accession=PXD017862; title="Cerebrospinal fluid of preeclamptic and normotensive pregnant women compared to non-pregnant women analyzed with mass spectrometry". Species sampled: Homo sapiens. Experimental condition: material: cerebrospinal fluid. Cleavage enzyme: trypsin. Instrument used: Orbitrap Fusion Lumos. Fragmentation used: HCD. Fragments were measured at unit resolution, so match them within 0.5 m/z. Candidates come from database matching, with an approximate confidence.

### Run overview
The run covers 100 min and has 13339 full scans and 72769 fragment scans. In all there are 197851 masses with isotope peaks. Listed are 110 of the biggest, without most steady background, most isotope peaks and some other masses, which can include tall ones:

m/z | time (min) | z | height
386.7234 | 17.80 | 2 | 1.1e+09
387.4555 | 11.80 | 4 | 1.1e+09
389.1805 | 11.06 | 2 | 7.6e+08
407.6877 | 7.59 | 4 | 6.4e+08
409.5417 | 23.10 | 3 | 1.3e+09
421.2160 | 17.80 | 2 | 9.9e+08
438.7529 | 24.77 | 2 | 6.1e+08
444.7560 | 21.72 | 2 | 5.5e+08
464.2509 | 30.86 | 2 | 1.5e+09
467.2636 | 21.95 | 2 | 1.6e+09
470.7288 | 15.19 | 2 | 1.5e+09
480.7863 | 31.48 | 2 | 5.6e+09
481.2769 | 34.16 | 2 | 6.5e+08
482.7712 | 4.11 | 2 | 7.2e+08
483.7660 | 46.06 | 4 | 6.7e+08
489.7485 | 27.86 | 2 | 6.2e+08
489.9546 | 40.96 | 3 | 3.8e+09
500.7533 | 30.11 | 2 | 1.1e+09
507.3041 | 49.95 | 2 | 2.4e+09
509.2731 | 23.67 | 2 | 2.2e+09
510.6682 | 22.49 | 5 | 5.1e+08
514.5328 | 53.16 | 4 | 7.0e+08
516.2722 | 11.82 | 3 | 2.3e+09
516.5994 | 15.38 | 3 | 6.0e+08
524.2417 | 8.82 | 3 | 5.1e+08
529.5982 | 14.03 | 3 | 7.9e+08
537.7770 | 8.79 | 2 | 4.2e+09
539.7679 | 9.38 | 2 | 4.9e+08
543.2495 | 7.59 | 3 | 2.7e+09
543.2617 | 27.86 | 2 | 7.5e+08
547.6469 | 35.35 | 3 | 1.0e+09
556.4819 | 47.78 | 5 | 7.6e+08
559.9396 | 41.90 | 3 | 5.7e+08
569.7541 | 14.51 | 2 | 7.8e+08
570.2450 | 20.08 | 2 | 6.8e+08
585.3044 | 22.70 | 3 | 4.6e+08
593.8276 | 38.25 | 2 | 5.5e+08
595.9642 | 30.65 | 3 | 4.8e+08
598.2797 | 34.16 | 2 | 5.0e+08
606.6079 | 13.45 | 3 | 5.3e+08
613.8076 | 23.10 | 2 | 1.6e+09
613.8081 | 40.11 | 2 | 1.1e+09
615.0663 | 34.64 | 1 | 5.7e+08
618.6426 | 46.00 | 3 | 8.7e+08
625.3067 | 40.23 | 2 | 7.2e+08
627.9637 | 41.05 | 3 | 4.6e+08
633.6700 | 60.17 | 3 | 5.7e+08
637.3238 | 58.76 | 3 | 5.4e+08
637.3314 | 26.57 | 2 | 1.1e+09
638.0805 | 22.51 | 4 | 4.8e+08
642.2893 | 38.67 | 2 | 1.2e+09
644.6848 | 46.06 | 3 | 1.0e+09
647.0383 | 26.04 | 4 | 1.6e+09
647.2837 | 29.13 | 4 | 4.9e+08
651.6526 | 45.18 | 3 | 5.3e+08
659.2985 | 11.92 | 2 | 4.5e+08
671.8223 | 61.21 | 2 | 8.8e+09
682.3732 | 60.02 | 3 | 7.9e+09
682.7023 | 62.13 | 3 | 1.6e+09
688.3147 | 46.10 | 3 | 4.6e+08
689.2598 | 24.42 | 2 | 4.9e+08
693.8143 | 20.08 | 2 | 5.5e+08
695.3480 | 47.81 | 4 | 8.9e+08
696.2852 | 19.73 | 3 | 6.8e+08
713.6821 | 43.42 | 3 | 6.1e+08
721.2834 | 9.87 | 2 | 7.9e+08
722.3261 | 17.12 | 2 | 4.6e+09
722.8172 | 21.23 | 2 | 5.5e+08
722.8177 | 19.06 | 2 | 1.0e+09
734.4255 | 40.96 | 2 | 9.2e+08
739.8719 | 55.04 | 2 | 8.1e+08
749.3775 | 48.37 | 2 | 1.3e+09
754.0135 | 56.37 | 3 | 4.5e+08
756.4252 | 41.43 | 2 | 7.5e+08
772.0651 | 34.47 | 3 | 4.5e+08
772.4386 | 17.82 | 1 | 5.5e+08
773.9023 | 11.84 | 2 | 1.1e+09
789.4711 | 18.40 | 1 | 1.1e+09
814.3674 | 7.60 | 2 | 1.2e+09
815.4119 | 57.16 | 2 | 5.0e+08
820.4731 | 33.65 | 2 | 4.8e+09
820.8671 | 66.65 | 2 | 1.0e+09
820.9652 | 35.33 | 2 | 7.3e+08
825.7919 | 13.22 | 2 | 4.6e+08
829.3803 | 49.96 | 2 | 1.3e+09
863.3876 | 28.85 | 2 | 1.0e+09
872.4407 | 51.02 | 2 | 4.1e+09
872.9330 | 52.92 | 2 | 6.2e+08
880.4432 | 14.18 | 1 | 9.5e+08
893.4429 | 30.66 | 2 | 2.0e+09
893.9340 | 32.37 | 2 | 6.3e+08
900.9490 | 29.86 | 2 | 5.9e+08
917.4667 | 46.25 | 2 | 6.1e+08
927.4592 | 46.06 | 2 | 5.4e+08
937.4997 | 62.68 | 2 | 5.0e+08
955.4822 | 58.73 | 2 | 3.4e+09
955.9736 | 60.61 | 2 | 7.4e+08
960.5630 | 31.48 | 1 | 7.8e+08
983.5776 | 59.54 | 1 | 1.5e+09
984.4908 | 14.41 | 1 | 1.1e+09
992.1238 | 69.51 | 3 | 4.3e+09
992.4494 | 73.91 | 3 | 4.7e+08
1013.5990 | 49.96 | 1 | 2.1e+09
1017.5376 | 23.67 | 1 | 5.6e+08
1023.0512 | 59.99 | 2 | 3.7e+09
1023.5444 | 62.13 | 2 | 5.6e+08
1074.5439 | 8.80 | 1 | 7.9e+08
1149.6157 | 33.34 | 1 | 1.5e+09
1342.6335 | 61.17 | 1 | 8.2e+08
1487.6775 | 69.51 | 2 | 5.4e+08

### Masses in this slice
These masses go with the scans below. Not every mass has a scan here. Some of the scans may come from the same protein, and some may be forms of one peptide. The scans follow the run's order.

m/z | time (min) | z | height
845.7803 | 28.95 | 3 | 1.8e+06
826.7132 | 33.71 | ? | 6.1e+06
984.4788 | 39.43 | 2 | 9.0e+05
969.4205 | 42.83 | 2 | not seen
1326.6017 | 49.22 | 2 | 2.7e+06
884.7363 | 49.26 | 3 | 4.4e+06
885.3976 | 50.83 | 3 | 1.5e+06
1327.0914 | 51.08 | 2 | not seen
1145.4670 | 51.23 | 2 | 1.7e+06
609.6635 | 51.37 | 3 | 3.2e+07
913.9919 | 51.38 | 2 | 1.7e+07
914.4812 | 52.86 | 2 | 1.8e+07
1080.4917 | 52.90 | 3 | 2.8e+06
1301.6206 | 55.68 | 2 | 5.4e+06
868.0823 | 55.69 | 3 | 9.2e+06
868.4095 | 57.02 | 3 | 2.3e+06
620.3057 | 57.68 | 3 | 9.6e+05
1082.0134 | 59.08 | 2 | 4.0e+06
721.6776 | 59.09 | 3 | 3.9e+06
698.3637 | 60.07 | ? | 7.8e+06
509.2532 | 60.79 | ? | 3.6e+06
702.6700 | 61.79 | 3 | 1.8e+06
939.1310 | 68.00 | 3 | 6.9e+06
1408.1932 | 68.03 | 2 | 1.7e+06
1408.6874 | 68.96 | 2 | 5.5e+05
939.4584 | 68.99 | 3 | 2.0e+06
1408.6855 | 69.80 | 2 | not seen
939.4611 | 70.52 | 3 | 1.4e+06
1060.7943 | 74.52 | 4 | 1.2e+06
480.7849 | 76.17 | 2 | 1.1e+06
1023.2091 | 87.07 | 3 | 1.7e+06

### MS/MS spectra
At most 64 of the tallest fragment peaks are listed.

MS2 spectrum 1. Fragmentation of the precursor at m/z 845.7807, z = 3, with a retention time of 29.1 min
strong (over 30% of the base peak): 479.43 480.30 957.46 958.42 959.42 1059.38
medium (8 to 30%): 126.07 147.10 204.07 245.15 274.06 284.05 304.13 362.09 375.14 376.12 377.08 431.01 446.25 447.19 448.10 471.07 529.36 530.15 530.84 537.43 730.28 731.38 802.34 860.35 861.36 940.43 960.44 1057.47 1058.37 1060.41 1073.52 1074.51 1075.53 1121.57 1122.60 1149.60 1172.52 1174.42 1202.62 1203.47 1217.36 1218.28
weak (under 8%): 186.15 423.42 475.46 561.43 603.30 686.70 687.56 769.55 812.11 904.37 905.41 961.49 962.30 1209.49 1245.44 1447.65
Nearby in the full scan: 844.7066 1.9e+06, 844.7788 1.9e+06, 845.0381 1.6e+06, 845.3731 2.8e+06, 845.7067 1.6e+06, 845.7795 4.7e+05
Putative peptide: not identified

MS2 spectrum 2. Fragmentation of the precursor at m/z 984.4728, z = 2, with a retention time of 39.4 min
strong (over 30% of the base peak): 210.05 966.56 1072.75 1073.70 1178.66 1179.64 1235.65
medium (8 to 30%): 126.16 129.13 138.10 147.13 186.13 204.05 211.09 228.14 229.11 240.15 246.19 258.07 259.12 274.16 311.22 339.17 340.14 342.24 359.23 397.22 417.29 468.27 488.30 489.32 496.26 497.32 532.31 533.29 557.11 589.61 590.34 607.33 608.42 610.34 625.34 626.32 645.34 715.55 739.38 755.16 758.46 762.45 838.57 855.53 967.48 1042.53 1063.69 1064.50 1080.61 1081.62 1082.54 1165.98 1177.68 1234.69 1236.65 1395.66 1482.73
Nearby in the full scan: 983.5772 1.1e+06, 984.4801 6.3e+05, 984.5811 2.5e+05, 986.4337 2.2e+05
Putative peptide: EQVQ(+0.98)SC(+57.02)GPPPELLN(+0.98)GNVK
Estimated confidence: strong
Alternatives: EQ(+0.98)VQSC(+57.02)GPPPELLN(+0.98)GNVK, very weak
The peaks do not settle the modification site.
Peak identities (top candidate):
  147.13 y1+
  246.19 y2+
  417.29 y4+
  532.31 y5+
  645.34 y6+
  758.46 y7+
  1081.62 y10+
  1178.66 y11+
  1235.65 y12+
  1395.66 y13+
  1482.73 y14+
  258.07 b2+
  129.13 y1-H2O+
  228.14 y2-H2O+
  342.24 y3-H2O+
  240.15 b2-H2O+
  339.17 b3-H2O+
  468.27 b4-H2O+
  533.29 y5+ isotope
  1082.54 y10+ isotope
  1179.64 y11+ isotope
  1236.65 y12+ isotope

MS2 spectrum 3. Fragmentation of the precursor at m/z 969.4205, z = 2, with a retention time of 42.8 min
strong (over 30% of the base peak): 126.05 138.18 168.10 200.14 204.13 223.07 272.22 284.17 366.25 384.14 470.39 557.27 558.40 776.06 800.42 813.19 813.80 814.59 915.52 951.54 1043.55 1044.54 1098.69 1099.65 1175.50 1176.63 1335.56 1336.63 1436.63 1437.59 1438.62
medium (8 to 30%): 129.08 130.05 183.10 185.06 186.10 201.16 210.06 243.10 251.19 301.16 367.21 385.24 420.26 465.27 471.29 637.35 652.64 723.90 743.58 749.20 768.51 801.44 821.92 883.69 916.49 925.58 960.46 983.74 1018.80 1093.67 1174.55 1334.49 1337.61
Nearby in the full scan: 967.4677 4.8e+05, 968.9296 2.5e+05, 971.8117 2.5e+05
Putative peptide: AQTTVTC(+57.02)MEN(+0.98)GWSPTPR isolated at M+1
Estimated confidence: weak
Alternatives: AQ(+0.98)TTVTC(+57.02)MEN(+0.98)GWSPTPR, very weak
A deamidated peptide is hard to tell from a heavier isotope of the unmodified one.
Peak identities (top candidate):
  272.22 y2+
  470.39 y4+
  557.27 y5+
  743.58 y6+
  800.42 y7+
  915.52 y8+
  1044.54 y9+
  1175.50 y10+
  1335.56 y11+
  1436.63 y12+
  768.51 y13++
  200.14 b2+
  301.16 b3+
  183.10 b2-NH3+
  284.17 b3-NH3+
  384.14 b4-H2O+
  471.29 y4+ isotope
  801.44 y7+ isotope
  916.49 y8+ isotope
  1336.63 y11+ isotope

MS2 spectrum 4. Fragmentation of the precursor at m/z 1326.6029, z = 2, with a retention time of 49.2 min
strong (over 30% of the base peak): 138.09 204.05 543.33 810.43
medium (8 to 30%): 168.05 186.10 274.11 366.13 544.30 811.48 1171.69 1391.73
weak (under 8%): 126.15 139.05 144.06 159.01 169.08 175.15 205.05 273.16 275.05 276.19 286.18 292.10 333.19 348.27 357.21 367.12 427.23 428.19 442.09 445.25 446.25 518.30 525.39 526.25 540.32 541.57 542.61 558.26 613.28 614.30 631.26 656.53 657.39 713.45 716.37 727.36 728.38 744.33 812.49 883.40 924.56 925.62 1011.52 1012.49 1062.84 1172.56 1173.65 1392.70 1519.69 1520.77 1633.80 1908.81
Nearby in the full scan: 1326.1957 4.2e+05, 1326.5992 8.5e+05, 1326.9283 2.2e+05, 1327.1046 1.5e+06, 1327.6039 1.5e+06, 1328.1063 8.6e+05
Putative peptide: WSGQTAIC(+57.02)DNGAGYC(+57.02)SNPGIPIGTR
Estimated confidence: very strong
Peak identities:
  175.15 y1+
  276.19 y2+
  333.19 y3+
  446.25 y4+
  543.33 y5+
  656.53 y6+
  713.45 y7+
  810.43 y8+
  924.56 y9+
  1011.52 y10+
  1171.69 y11+
  1391.73 y13+
  1519.69 y15+
  1633.80 y16+
  1908.81 y18+
  274.11 b2+
  631.26 b6+
  744.33 b7+
  525.39 y5-H2O+
  442.09 b4-NH3+
  613.28 b6-H2O+
  727.36 b7-NH3+
  716.37 a7+
  544.30 y5+ isotope
  811.48 y8+ isotope
  925.62 y9+ isotope
  1012.49 y10+ isotope
  1392.70 y13+ isotope
  1520.77 y15+ isotope

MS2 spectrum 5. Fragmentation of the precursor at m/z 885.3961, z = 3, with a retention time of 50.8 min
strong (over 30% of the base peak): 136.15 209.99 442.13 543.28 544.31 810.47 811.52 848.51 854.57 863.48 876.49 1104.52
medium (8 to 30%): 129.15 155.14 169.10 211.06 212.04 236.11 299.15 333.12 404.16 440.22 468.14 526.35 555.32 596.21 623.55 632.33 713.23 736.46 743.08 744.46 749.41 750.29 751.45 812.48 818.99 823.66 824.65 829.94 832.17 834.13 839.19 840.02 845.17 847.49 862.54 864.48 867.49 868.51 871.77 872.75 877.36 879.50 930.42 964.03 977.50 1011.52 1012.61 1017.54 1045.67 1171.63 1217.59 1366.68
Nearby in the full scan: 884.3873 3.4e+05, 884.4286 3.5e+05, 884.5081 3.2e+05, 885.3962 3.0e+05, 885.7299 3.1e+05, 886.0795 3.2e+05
Putative peptide: WSGQTAIC(+57.02)DN(+0.98)GAGYC(+57.02)SNPGIPIGTR isolated at M+1
Estimated confidence: moderate
Alternatives: WSGQ(+0.98)TAIC(+57.02)DNGAGYC(+57.02)SNPGIPIGTR isolated at M+1, very weak
Peak identities (top candidate):
  333.12 y3+
  543.28 y5+
  713.23 y7+
  810.47 y8+
  1011.52 y10+
  1171.63 y11+
  744.46 b7+
  1104.52 b21++
  526.35 y5-NH3+
  442.13 b4-NH3+
  136.15 Imm-Y
  544.31 y5+ isotope
  811.52 y8+ isotope
  1012.61 y10+ isotope

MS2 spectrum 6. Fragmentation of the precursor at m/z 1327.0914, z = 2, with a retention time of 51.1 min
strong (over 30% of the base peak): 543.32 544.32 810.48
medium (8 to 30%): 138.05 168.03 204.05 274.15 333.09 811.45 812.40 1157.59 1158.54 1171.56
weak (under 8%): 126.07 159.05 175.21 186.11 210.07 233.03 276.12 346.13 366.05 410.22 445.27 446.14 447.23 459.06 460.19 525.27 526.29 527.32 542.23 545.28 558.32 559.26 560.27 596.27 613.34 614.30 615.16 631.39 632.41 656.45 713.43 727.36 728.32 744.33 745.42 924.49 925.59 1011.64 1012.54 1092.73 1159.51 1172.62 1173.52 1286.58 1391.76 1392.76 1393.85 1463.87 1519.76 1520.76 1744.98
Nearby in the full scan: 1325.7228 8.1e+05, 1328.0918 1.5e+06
Relative to scan 4, the neutral mass is about 0.98 Da heavier. Shared peaks include scan 4's y1+, y2+, y3+, y4+, y5+, y6+, y7+ and y8+.
Putative peptide: WSGQTAIC(+57.02)DNGAGYC(+57.02)SN(+0.98)PGIPIGTR
Estimated confidence: weak
Alternatives: WSGQTAIC(+57.02)DN(+0.98)GAGYC(+57.02)SNPGIPIGTR, very weak
The peaks do not settle the modification site.
Peak identities (top candidate):
  175.21 y1+
  276.12 y2+
  333.09 y3+
  446.14 y4+
  543.32 y5+
  656.45 y6+
  713.43 y7+
  810.48 y8+
  925.59 y9+
  1012.54 y10+
  1392.76 y13+
  1520.76 y15+
  274.15 b2+
  459.06 b4+
  560.27 b5+
  631.39 b6+
  744.33 b7+
  525.27 y5-H2O+
  526.29 y5-NH3+
  542.23 b5-H2O+
  613.34 b6-H2O+
  614.30 b6-NH3+
  727.36 b7-NH3+
  544.32 y5+ isotope
  811.45 y8+ isotope
  1393.85 y13+ isotope

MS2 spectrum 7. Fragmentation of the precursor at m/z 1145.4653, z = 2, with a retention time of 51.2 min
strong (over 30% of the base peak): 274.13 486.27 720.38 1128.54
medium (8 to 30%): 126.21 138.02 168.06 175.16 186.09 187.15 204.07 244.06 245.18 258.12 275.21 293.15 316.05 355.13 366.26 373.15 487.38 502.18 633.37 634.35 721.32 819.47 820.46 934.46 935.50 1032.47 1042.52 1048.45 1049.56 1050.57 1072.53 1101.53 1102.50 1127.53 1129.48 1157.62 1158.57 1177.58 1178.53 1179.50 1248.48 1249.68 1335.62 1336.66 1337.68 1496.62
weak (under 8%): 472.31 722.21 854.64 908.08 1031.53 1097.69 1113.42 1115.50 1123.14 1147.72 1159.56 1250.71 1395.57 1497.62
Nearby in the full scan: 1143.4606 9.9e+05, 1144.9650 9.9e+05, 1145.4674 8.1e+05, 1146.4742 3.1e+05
Putative peptide: DQ(+0.98)AGEYEC(+57.02)SAENDVSFPDVR isolated at M+1
Estimated confidence: weak
Alternatives: DQ(+0.98)AGEYEC(+57.02)SAEN(+0.98)DVSFPDVR, very weak
A deamidated peptide is hard to tell from a heavier isotope of the unmodified one.
Peak identities (top candidate):
  175.16 y1+
  274.13 y2+
  486.27 y4+
  633.37 y5+
  720.38 y6+
  819.47 y7+
  934.46 y8+
  1048.45 y9+
  1177.58 y10+
  1248.48 y11+
  1335.62 y12+
  245.18 b2+
  316.05 b3+
  373.15 b4+
  502.18 b5+
  1031.53 y9-NH3+
  355.13 b4-H2O+
  487.38 y4+ isotope
  820.46 y7+ isotope

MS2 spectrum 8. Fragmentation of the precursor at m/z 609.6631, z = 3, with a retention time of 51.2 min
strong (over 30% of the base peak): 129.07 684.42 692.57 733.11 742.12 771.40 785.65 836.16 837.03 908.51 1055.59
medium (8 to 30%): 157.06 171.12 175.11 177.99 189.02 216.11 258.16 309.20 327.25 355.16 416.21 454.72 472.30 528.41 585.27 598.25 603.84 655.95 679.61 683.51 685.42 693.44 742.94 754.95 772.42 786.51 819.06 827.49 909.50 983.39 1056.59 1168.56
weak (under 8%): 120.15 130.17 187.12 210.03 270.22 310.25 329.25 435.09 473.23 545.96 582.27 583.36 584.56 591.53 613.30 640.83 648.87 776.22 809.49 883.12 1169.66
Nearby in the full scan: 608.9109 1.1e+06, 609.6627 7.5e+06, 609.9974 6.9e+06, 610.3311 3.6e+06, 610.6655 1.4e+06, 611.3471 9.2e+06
Putative peptide: GVTSVSQIFHSPDLAIR
Estimated confidence: very strong
Peak identities:
  175.11 y1+
  472.30 y4+
  684.42 y6+
  771.40 y7+
  908.51 y8+
  454.72 y8++
  1055.59 y9+
  528.41 y9++
  1168.56 y10+
  648.87 y11++
  692.57 y12++
  742.12 y13++
  785.65 y14++
  836.16 y15++
  157.06 b2+
  258.16 b3+
  270.22 y2-H2O+
  683.51 y12-H2O++
  733.11 y13-H2O++
  327.25 b4-H2O+
  129.07 a2+
  603.84 parent-H2O+++
  120.15 Imm-F
  473.23 y4+ isotope
  685.42 y6+ isotope
  909.50 y8+ isotope
  1169.66 y10+ isotope

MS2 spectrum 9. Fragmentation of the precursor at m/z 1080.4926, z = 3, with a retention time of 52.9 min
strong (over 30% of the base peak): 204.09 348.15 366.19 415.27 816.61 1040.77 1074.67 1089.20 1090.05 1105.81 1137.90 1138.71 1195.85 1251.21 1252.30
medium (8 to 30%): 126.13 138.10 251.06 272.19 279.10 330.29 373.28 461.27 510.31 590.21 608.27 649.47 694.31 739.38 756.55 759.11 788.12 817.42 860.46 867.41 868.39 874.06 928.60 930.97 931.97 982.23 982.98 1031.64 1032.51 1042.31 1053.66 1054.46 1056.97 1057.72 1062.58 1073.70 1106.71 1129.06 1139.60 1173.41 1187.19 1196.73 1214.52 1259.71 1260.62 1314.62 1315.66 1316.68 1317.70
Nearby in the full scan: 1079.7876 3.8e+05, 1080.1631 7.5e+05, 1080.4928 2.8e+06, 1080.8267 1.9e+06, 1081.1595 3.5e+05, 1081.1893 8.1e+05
Putative peptide: DYSLQIQN(+0.98)VDVTDDGPYTC(+57.02)SVQTQHTPR isolated at M+1
Estimated confidence: weak
Alternatives: DYSLQ(+0.98)IQNVDVTDDGPYTC(+57.02)SVQ(+0.98)TQHTPR, very weak; DYSLQIQ(+0.98)NVDVTDDGPYTC(+57.02)SVQTQHTPR isolated at M+1, very weak
Peak identities (top candidate):
  272.19 y2+
  373.28 y3+
  510.31 y4+
  739.38 y6+
  867.41 y7+
  1053.66 y9+
  1314.62 y11+
  788.12 y13++
  816.61 y14++
  874.06 y15++
  982.23 y17++
  1031.64 y18++
  1089.20 y19++
  1195.85 y21++
  1316.68 y23++
  279.10 b2+
  366.19 b3+
  1062.58 b9+
  348.15 b3-H2O+
  461.27 b4-H2O+
  590.21 b5-NH3+
  251.06 a2+

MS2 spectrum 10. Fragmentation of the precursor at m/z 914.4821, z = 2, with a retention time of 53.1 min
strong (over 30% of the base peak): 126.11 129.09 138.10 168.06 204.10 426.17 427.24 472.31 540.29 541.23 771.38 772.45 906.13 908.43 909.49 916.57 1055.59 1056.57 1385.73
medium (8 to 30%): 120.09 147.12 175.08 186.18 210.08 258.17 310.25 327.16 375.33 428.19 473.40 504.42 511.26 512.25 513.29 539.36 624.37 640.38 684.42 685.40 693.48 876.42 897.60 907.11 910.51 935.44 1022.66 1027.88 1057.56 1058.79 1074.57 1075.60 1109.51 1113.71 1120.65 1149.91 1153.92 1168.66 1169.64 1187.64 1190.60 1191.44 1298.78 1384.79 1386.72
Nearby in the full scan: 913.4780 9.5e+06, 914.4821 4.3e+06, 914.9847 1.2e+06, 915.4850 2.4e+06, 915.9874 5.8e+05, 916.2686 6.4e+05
Putative peptide: GVTSVSQ(+0.98)IFHSPDLAIR
Estimated confidence: weak
Peak identities:
  175.08 y1+
  472.31 y4+
  684.42 y6+
  771.38 y7+
  908.43 y8+
  1055.59 y9+
  1168.66 y10+
  1384.79 y12+
  258.17 b3+
  1057.56 b10+
  640.38 y11-H2O++
  327.16 b4-H2O+
  426.17 b5-H2O+
  129.09 a2+
  120.09 Imm-F
  473.40 y4+ isotope

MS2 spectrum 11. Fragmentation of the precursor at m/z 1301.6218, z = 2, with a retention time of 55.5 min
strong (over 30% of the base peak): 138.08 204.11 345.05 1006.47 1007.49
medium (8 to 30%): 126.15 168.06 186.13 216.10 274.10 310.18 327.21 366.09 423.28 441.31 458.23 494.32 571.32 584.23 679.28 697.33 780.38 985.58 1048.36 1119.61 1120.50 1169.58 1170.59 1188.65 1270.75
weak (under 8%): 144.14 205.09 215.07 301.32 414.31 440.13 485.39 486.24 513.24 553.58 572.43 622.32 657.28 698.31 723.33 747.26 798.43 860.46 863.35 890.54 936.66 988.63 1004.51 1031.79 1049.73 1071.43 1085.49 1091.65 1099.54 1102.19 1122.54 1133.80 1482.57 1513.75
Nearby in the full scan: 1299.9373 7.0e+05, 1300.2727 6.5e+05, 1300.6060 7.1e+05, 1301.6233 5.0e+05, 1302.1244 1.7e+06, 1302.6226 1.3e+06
Putative peptide: NTEILTGSWSDQTYPEGTQAIYK
Estimated confidence: very strong
Peak identities:
  310.18 y2+
  423.28 y3+
  494.32 y4+
  622.32 y5+
  723.33 y6+
  780.38 y7+
  1006.47 y9+
  1169.58 y10+
  1270.75 y11+
  1513.75 y13+
  216.10 b2+
  345.05 b3+
  458.23 b4+
  571.32 b5+
  988.63 y9-H2O+
  327.21 b3-H2O+
  440.13 b4-H2O+
  441.31 b4-NH3+
  798.43 b8-H2O+
  985.58 b9-NH3+
  1071.43 b10-H2O+
  1007.49 y9+ isotope
  1170.59 y10+ isotope

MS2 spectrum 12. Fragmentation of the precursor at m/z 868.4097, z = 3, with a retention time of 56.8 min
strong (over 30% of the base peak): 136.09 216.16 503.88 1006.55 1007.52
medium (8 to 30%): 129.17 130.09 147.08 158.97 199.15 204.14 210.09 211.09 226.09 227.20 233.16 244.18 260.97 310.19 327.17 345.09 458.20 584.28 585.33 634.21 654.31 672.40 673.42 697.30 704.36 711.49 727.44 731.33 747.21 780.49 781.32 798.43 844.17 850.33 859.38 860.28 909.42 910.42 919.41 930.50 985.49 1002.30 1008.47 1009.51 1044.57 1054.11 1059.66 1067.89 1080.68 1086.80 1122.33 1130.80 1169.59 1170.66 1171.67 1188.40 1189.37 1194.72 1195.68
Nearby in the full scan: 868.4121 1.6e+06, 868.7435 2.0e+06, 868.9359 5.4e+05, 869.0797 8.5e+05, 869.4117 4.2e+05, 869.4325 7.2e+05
Against scan 11, the neutral mass is about 0.98 Da heavier. Shared peaks include that scan's b2+, b3+, b4+, y2+, y7+, y9+ and y10+.
Putative peptide: NTEILTGSWSDQ(+0.98)TYPEGTQAIYK
Estimated confidence: strong
Peak identities:
  147.08 y1+
  310.19 y2+
  780.49 y7+
  909.42 y8+
  1006.55 y9+
  503.88 y9++
  1169.59 y10+
  1194.72 y21++
  216.16 b2+
  345.09 b3+
  458.20 b4+
  672.40 b6+
  130.09 y1-NH3+
  327.17 b3-H2O+
  654.31 b6-H2O+
  798.43 b8-H2O+
  985.49 b9-NH3+
  136.09 Imm-Y
  158.97 Imm-W
  1007.52 y9+ isotope
  1170.66 y10+ isotope

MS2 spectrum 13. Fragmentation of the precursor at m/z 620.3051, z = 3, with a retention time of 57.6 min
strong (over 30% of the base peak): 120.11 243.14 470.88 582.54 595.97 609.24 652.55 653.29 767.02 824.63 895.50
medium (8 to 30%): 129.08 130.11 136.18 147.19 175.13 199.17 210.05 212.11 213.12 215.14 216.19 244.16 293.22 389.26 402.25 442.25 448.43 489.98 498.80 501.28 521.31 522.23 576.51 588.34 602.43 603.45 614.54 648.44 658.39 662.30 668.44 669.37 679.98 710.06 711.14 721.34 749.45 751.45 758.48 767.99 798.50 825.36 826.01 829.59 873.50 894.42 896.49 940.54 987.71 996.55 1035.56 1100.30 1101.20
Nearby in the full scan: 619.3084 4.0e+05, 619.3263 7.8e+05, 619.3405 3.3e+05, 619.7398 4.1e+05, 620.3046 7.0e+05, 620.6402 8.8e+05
Putative peptide: NPDNDIRPWCFVLNR
Estimated confidence: very strong
Peak identities:
  175.13 y1+
  402.25 y3+
  501.28 y4+
  648.44 y5+
  751.45 y6+
  595.97 y9++
  652.55 y10++
  710.06 y11++
  767.02 y12++
  824.63 y13++
  582.54 y14+++
  212.11 b2+
  669.37 b6+
  825.36 b7+
  679.98 b11++
  614.54 parent-H2O+++
  120.11 Imm-F

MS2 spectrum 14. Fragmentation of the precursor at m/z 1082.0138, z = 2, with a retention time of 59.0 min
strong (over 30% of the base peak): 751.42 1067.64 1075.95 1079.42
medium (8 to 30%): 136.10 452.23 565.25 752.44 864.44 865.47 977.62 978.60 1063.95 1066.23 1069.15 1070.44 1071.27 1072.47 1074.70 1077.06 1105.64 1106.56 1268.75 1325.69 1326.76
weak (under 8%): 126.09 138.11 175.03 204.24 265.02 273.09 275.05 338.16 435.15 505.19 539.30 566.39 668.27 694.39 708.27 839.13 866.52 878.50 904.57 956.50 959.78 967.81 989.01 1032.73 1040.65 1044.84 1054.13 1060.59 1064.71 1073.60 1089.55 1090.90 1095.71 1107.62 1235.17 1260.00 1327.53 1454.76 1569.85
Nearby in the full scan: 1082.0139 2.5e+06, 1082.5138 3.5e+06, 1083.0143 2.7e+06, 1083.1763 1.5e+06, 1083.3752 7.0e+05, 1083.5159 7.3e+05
Putative peptide: AVYTC(+57.02)NEGYQLLGEINYR
Estimated confidence: very strong
Peak identities:
  175.03 y1+
  338.16 y2+
  452.23 y3+
  565.25 y4+
  694.39 y5+
  751.42 y6+
  864.44 y7+
  977.62 y8+
  1105.64 y9+
  1268.75 y10+
  1325.69 y11+
  1454.76 y12+
  878.50 b8-NH3+
  136.10 Imm-Y
  566.39 y4+ isotope
  752.44 y6+ isotope
  865.47 y7+ isotope
  978.60 y8+ isotope
  1106.56 y9+ isotope
  1326.76 y11+ isotope

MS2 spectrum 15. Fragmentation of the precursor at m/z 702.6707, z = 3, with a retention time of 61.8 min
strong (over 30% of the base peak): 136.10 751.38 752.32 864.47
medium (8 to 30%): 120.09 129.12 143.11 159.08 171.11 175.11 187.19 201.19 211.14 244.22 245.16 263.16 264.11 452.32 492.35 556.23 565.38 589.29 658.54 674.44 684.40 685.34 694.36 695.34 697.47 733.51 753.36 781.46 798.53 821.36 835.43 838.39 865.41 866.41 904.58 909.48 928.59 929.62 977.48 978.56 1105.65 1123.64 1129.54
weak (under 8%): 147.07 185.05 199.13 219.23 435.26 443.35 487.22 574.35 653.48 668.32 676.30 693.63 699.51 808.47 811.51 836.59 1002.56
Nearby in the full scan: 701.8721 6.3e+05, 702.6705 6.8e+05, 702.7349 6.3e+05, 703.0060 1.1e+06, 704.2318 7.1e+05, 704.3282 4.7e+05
Relative to scan 14, this peptide measures about 57.02 Da lighter. Recurring here: scan 14's y1+, y3+, y5+, y6+, y7+, y8+ and y9+.
Putative peptide: AVYTCNEGYQLLGEINYR
Estimated confidence: very strong
Peak identities:
  175.11 y1+
  452.32 y3+
  694.36 y5+
  751.38 y6+
  864.47 y7+
  977.48 y8+
  1105.65 y9+
  171.11 b2+
  435.26 b4+
  781.46 b7+
  838.39 b8+
  1129.54 b10+
  676.30 y5-H2O+
  821.36 b8-NH3+
  492.35 b9-H2O++
  556.23 b10-H2O++
  143.11 a2+
  565.38 y4+ or b10++
  136.10 Imm-Y
  752.32 y6+ isotope
  865.41 y7+ isotope

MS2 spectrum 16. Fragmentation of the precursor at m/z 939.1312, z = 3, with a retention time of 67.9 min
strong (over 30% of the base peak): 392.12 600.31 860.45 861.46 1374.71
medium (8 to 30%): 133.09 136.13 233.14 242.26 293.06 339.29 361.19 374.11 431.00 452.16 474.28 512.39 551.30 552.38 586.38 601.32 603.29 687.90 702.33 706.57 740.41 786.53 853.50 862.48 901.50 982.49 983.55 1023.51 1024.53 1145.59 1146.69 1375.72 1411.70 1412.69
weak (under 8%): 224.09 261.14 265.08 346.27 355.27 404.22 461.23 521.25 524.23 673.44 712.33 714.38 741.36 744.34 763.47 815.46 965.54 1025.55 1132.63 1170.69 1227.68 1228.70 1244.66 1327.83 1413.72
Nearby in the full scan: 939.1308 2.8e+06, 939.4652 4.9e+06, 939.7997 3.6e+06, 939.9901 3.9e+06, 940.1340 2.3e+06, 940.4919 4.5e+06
Putative peptide: LLQEGQALEYVC(+57.02)PSGFYPYPVQTR
Estimated confidence: very strong
Peak identities:
  404.22 y3+
  600.31 y5+
  763.47 y6+
  860.45 y7+
  431.00 y7++
  1023.51 y8+
  512.39 y8++
  1170.69 y9+
  1411.70 y12+
  706.57 y12++
  786.53 y13++
  355.27 b3+
  740.41 b7+
  853.50 b8+
  982.49 b9+
  1145.59 b10+
  1244.66 b11+
  524.23 b5-NH3+
  965.54 b9-NH3+
  712.33 a7+
  136.13 Imm-Y
  601.32 y5+ isotope
  741.36 b7+ isotope
  861.46 y7+ isotope
  983.55 b9+ isotope
  1024.53 y8+ isotope
  1146.69 b10+ isotope
  1412.69 y12+ isotope

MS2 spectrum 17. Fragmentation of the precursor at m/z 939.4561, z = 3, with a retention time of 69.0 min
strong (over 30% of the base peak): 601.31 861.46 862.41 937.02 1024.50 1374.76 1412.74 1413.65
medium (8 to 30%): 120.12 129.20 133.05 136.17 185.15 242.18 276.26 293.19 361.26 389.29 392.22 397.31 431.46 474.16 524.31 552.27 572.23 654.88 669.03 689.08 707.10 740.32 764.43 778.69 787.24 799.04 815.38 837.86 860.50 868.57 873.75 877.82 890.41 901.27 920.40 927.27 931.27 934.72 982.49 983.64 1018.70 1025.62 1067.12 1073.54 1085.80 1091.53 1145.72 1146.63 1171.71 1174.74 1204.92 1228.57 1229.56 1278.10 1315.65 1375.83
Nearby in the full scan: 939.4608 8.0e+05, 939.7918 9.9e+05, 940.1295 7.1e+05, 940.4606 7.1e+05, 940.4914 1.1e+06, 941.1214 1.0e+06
Putative peptide: LLQEGQALEYVC(+57.02)PSGFYPYPVQ(+0.98)TR
Estimated confidence: strong
Peak identities:
  276.26 y2+
  601.31 y5+
  764.43 y6+
  861.46 y7+
  431.46 y7++
  1024.50 y8+
  1171.71 y9+
  1228.57 y10+
  1315.65 y11+
  1412.74 y12+
  707.10 y12++
  787.24 y13++
  740.32 b7+
  982.49 b9+ or y16++
  120.12 Imm-F
  136.17 Imm-Y
  862.41 y7+ isotope
  1025.62 y8+ isotope
  1229.56 y10+ isotope
  1413.65 y12+ isotope

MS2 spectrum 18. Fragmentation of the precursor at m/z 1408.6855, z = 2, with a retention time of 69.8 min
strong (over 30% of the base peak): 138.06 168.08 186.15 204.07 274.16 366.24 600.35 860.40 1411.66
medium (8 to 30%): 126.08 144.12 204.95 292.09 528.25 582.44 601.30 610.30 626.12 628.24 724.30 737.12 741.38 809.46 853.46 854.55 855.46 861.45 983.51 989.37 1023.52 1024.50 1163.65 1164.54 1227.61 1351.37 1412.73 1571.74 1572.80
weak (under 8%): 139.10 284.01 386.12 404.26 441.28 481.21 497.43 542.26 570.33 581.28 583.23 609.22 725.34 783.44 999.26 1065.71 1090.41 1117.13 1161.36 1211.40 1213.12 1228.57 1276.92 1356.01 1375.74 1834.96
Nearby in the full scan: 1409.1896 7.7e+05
Compared with scan 16, the neutral mass is about 0.98 Da heavier. The peaks in common include scan 16's y3+, y5+, y7+, y8+ and y12+.
Putative peptide: LLQ(+0.98)EGQALEYVC(+57.02)PSGFYPYPVQTR
Estimated confidence: moderate
Alternatives: LLQEGQ(+0.98)ALEYVC(+57.02)PSGFYPYPVQTR, very weak
The peaks do not settle the modification site.
Peak identities (top candidate):
  404.26 y3+
  600.35 y5+
  860.40 y7+
  1023.52 y8+
  1411.66 y12+
  1571.74 y13+
  542.26 b5+
  741.38 b7+
  983.51 b9+
  386.12 y3-H2O+
  724.30 b7-NH3+
  1227.61 y10+ or b11-H2O+
  601.30 y5+ isotope
  725.34 b7-NH3+ isotope
  861.45 y7+ isotope
  1024.50 y8+ isotope
  1412.73 y12+ isotope
  1572.80 y13+ isotope

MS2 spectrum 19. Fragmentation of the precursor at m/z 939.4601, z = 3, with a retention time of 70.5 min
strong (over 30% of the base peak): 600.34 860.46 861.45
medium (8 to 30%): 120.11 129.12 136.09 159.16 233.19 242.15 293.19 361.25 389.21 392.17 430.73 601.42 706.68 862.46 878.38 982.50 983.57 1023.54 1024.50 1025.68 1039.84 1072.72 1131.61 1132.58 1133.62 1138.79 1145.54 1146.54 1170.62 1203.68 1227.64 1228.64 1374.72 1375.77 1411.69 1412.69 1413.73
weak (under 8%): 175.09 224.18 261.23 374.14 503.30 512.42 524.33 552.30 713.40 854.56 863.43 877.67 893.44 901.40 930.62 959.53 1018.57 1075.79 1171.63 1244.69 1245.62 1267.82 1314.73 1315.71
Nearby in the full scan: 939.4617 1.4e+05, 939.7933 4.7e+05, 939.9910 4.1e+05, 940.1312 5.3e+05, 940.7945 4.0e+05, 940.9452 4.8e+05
Putative peptide: LLQEGQ(+0.98)ALEYVC(+57.02)PSGFYPYPVQTR
Estimated confidence: weak
Alternatives: LLQ(+0.98)EGQALEYVC(+57.02)PSGFYPYPVQTR, weak
The peaks do not settle the modification site.
Peak identities (top candidate):
  175.09 y1+
  503.30 y4+
  600.34 y5+
  860.46 y7+
  430.73 y7++
  1023.54 y8+
  512.42 y8++
  1170.62 y9+
  1227.64 y10+
  1314.73 y11+
  1411.69 y12+
  706.68 y12++
  1138.79 y19++
  854.56 b8+
  1146.54 b10+
  1245.62 b11+
  524.33 b5-NH3+
  1228.64 b11-NH3+
  1018.57 b18-H2O++
  713.40 a7+
  120.11 Imm-F
  136.09 Imm-Y
  601.42 y5+ isotope
  861.45 y7+ isotope
  1171.63 y9+ isotope

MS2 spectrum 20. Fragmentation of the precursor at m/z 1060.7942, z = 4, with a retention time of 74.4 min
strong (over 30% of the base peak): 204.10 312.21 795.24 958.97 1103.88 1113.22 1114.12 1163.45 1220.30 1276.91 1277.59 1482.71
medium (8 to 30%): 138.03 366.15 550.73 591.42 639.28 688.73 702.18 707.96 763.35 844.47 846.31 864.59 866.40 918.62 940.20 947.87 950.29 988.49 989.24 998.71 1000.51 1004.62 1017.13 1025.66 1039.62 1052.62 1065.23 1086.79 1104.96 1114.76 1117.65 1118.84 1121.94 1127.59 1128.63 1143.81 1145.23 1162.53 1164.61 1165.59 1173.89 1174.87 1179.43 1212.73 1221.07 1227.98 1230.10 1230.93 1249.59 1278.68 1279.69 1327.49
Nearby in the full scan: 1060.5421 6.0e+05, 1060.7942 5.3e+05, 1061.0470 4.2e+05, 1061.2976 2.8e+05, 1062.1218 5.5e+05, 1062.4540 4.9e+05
Putative peptide: GPDGELHANLLC(+57.02)PVDVLDVPEGTLPDKQSTEQAIQLLEK isolated at M+1
Estimated confidence: strong
Peak identities:
  864.59 y15++
  1113.22 y20++
  1162.53 y21++
  1220.30 y22++
  1276.91 y23++
  1004.62 b10+
  1117.65 b11+
  1277.59 b12+
  639.28 b12++
  795.24 b15++
  844.47 b16++
  1249.59 a12+
  1118.84 b11+ isotope
  1278.68 b12+ isotope

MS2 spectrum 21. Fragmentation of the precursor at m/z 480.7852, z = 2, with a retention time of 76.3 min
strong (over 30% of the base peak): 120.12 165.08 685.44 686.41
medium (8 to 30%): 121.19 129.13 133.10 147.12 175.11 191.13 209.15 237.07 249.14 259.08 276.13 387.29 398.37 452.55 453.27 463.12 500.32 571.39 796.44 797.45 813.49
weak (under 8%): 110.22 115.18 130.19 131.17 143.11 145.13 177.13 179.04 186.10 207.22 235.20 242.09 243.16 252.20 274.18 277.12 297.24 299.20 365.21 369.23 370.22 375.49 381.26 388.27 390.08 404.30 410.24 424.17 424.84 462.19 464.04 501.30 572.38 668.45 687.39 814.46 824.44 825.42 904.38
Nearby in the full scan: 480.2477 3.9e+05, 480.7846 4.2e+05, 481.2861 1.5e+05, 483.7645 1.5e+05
Putative peptide: SGELLALQK isolated at M+2
Estimated confidence: strong
Peak identities:
  147.12 y1+
  388.27 y3+
  685.44 y6+
  145.13 b2+
  274.18 b3+
  387.29 b4+
  500.32 b5+
  571.39 b6+
  129.13 y1-H2O+
  668.45 y6-NH3+
  796.44 y7-H2O+
  369.23 b4-H2O+
  501.30 b5+ isotope
  686.41 y6+ isotope
  797.45 y7-H2O+ isotope

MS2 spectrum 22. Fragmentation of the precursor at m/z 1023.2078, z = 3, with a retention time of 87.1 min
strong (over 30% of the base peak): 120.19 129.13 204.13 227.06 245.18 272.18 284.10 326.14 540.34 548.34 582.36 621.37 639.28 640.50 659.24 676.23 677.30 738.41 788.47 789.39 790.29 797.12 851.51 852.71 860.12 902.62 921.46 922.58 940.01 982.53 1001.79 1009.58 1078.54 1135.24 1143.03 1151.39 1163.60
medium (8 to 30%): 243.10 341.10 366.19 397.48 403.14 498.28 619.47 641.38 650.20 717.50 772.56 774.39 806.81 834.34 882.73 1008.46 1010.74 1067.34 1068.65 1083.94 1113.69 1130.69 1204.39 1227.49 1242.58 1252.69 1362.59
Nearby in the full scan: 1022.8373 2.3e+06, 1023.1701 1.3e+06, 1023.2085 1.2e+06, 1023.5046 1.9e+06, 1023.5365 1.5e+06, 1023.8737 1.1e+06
Putative peptide: KVETNMAFSPFSIASLLTQ(+0.98)VLLGAGENTK
Estimated confidence: moderate
Alternatives: KVETNMAFSPFSIASLLTQVLLGAGENTK isolated at M+1, very weak
A deamidated peptide is hard to tell from a heavier isotope of the unmodified one.
Peak identities (top candidate):
  548.34 y5+
  619.47 y6+
  676.23 y7+
  789.39 y8+
  902.62 y9+
  1001.79 y10+
  1130.69 y11+
  982.53 y19++
  774.39 b7+
  921.46 b8+
  1008.46 b9+
  1252.69 b11+
  1083.94 b20++
  129.13 y1-H2O+
  1113.69 y11-NH3+
  120.19 Imm-F
  677.30 y7+ isotope

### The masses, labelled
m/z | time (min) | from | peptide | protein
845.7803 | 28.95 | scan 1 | unknown | -
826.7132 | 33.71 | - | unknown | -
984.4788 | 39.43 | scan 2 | EQVQ(+0.98)SC(+57.02)GPPPELLN(+0.98)GNVK (site uncertain) | CFH
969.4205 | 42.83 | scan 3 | AQTTVTC(+57.02)MEN(+0.98)GWSPTPR isolated at M+1 (only a guess) | CFH, if the peptide is right
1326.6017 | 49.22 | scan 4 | WSGQTAIC(+57.02)DNGAGYC(+57.02)SNPGIPIGTR | CFB
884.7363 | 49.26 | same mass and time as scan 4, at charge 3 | WSGQTAIC(+57.02)DNGAGYC(+57.02)SNPGIPIGTR | CFB
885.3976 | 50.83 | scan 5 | WSGQTAIC(+57.02)DN(+0.98)GAGYC(+57.02)SNPGIPIGTR isolated at M+1 (uncertain) | CFB
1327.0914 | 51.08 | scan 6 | WSGQTAIC(+57.02)DNGAGYC(+57.02)SN(+0.98)PGIPIGTR (site uncertain) | CFB
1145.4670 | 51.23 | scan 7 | DQ(+0.98)AGEYEC(+57.02)SAENDVSFPDVR isolated at M+1 (uncertain) | NEGR1
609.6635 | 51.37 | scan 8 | GVTSVSQIFHSPDLAIR | SERPING1
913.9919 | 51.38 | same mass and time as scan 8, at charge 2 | GVTSVSQIFHSPDLAIR | SERPING1
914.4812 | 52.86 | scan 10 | GVTSVSQ(+0.98)IFHSPDLAIR (only a guess) | SERPING1, if the peptide is right
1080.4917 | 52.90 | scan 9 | DYSLQIQN(+0.98)VDVTDDGPYTC(+57.02)SVQTQHTPR isolated at M+1 (modification uncertain) | NEGR1
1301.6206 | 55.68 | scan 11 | NTEILTGSWSDQTYPEGTQAIYK | CFH
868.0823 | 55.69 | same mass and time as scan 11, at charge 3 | NTEILTGSWSDQTYPEGTQAIYK | CFH
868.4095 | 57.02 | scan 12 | NTEILTGSWSDQ(+0.98)TYPEGTQAIYK | CFH
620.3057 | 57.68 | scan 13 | NPDNDIRPWCFVLNR | F12
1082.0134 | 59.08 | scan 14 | AVYTC(+57.02)NEGYQLLGEINYR | CFH
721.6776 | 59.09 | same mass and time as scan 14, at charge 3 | AVYTC(+57.02)NEGYQLLGEINYR | CFH
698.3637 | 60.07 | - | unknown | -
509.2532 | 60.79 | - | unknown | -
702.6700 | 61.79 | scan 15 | AVYTCNEGYQLLGEINYR | CFH
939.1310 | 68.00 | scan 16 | LLQEGQALEYVC(+57.02)PSGFYPYPVQTR | CFB
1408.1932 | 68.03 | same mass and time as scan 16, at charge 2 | LLQEGQALEYVC(+57.02)PSGFYPYPVQTR | CFB
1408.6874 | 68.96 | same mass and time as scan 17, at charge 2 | LLQEGQALEYVC(+57.02)PSGFYPYPVQ(+0.98)TR | CFB
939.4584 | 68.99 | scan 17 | LLQEGQALEYVC(+57.02)PSGFYPYPVQ(+0.98)TR | CFB
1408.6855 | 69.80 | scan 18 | LLQ(+0.98)EGQALEYVC(+57.02)PSGFYPYPVQTR (uncertain) | CFB, if the peptide is right
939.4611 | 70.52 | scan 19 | LLQEGQ(+0.98)ALEYVC(+57.02)PSGFYPYPVQTR (site uncertain) | CFB
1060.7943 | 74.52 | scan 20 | GPDGELHANLLC(+57.02)PVDVLDVPEGTLPDKQSTEQAIQLLEK isolated at M+1 | IDS
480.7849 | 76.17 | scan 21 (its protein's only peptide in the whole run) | SGELLALQK isolated at M+2 | CNTRL (rests on one peptide)
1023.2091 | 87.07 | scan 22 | KVETNMAFSPFSIASLLTQ(+0.98)VLLGAGENTK (uncertain) | SERPING1

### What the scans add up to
- Scans 2, 11, 12, 14 and 15: 3 peptides of Complement factor H (CFH, P08603). These scans cover residues 29-51, 110-127 and 625-642 of its 1231 residues. Scan 3 may belong here too.
- Scans 4, 5, 6, 16, 17 and 19: 2 peptides of Complement factor B (CFB, P00751). These scans cover residues 51-74 and 151-175 of its 764 residues. Scan 18 may belong here too.
- Scans 7 and 9: 2 peptides of Neuronal growth regulator 1 (NEGR1, Q7Z3B1). These scans cover residues 100-127 and 196-215 of its 354 residues.
- Scans 8 and 22: 2 peptides of Plasma protease C1 inhibitor (SERPING1, P05155). These scans cover residues 162-190 and 217-233 of its 500 residues. Scan 10 may belong here too.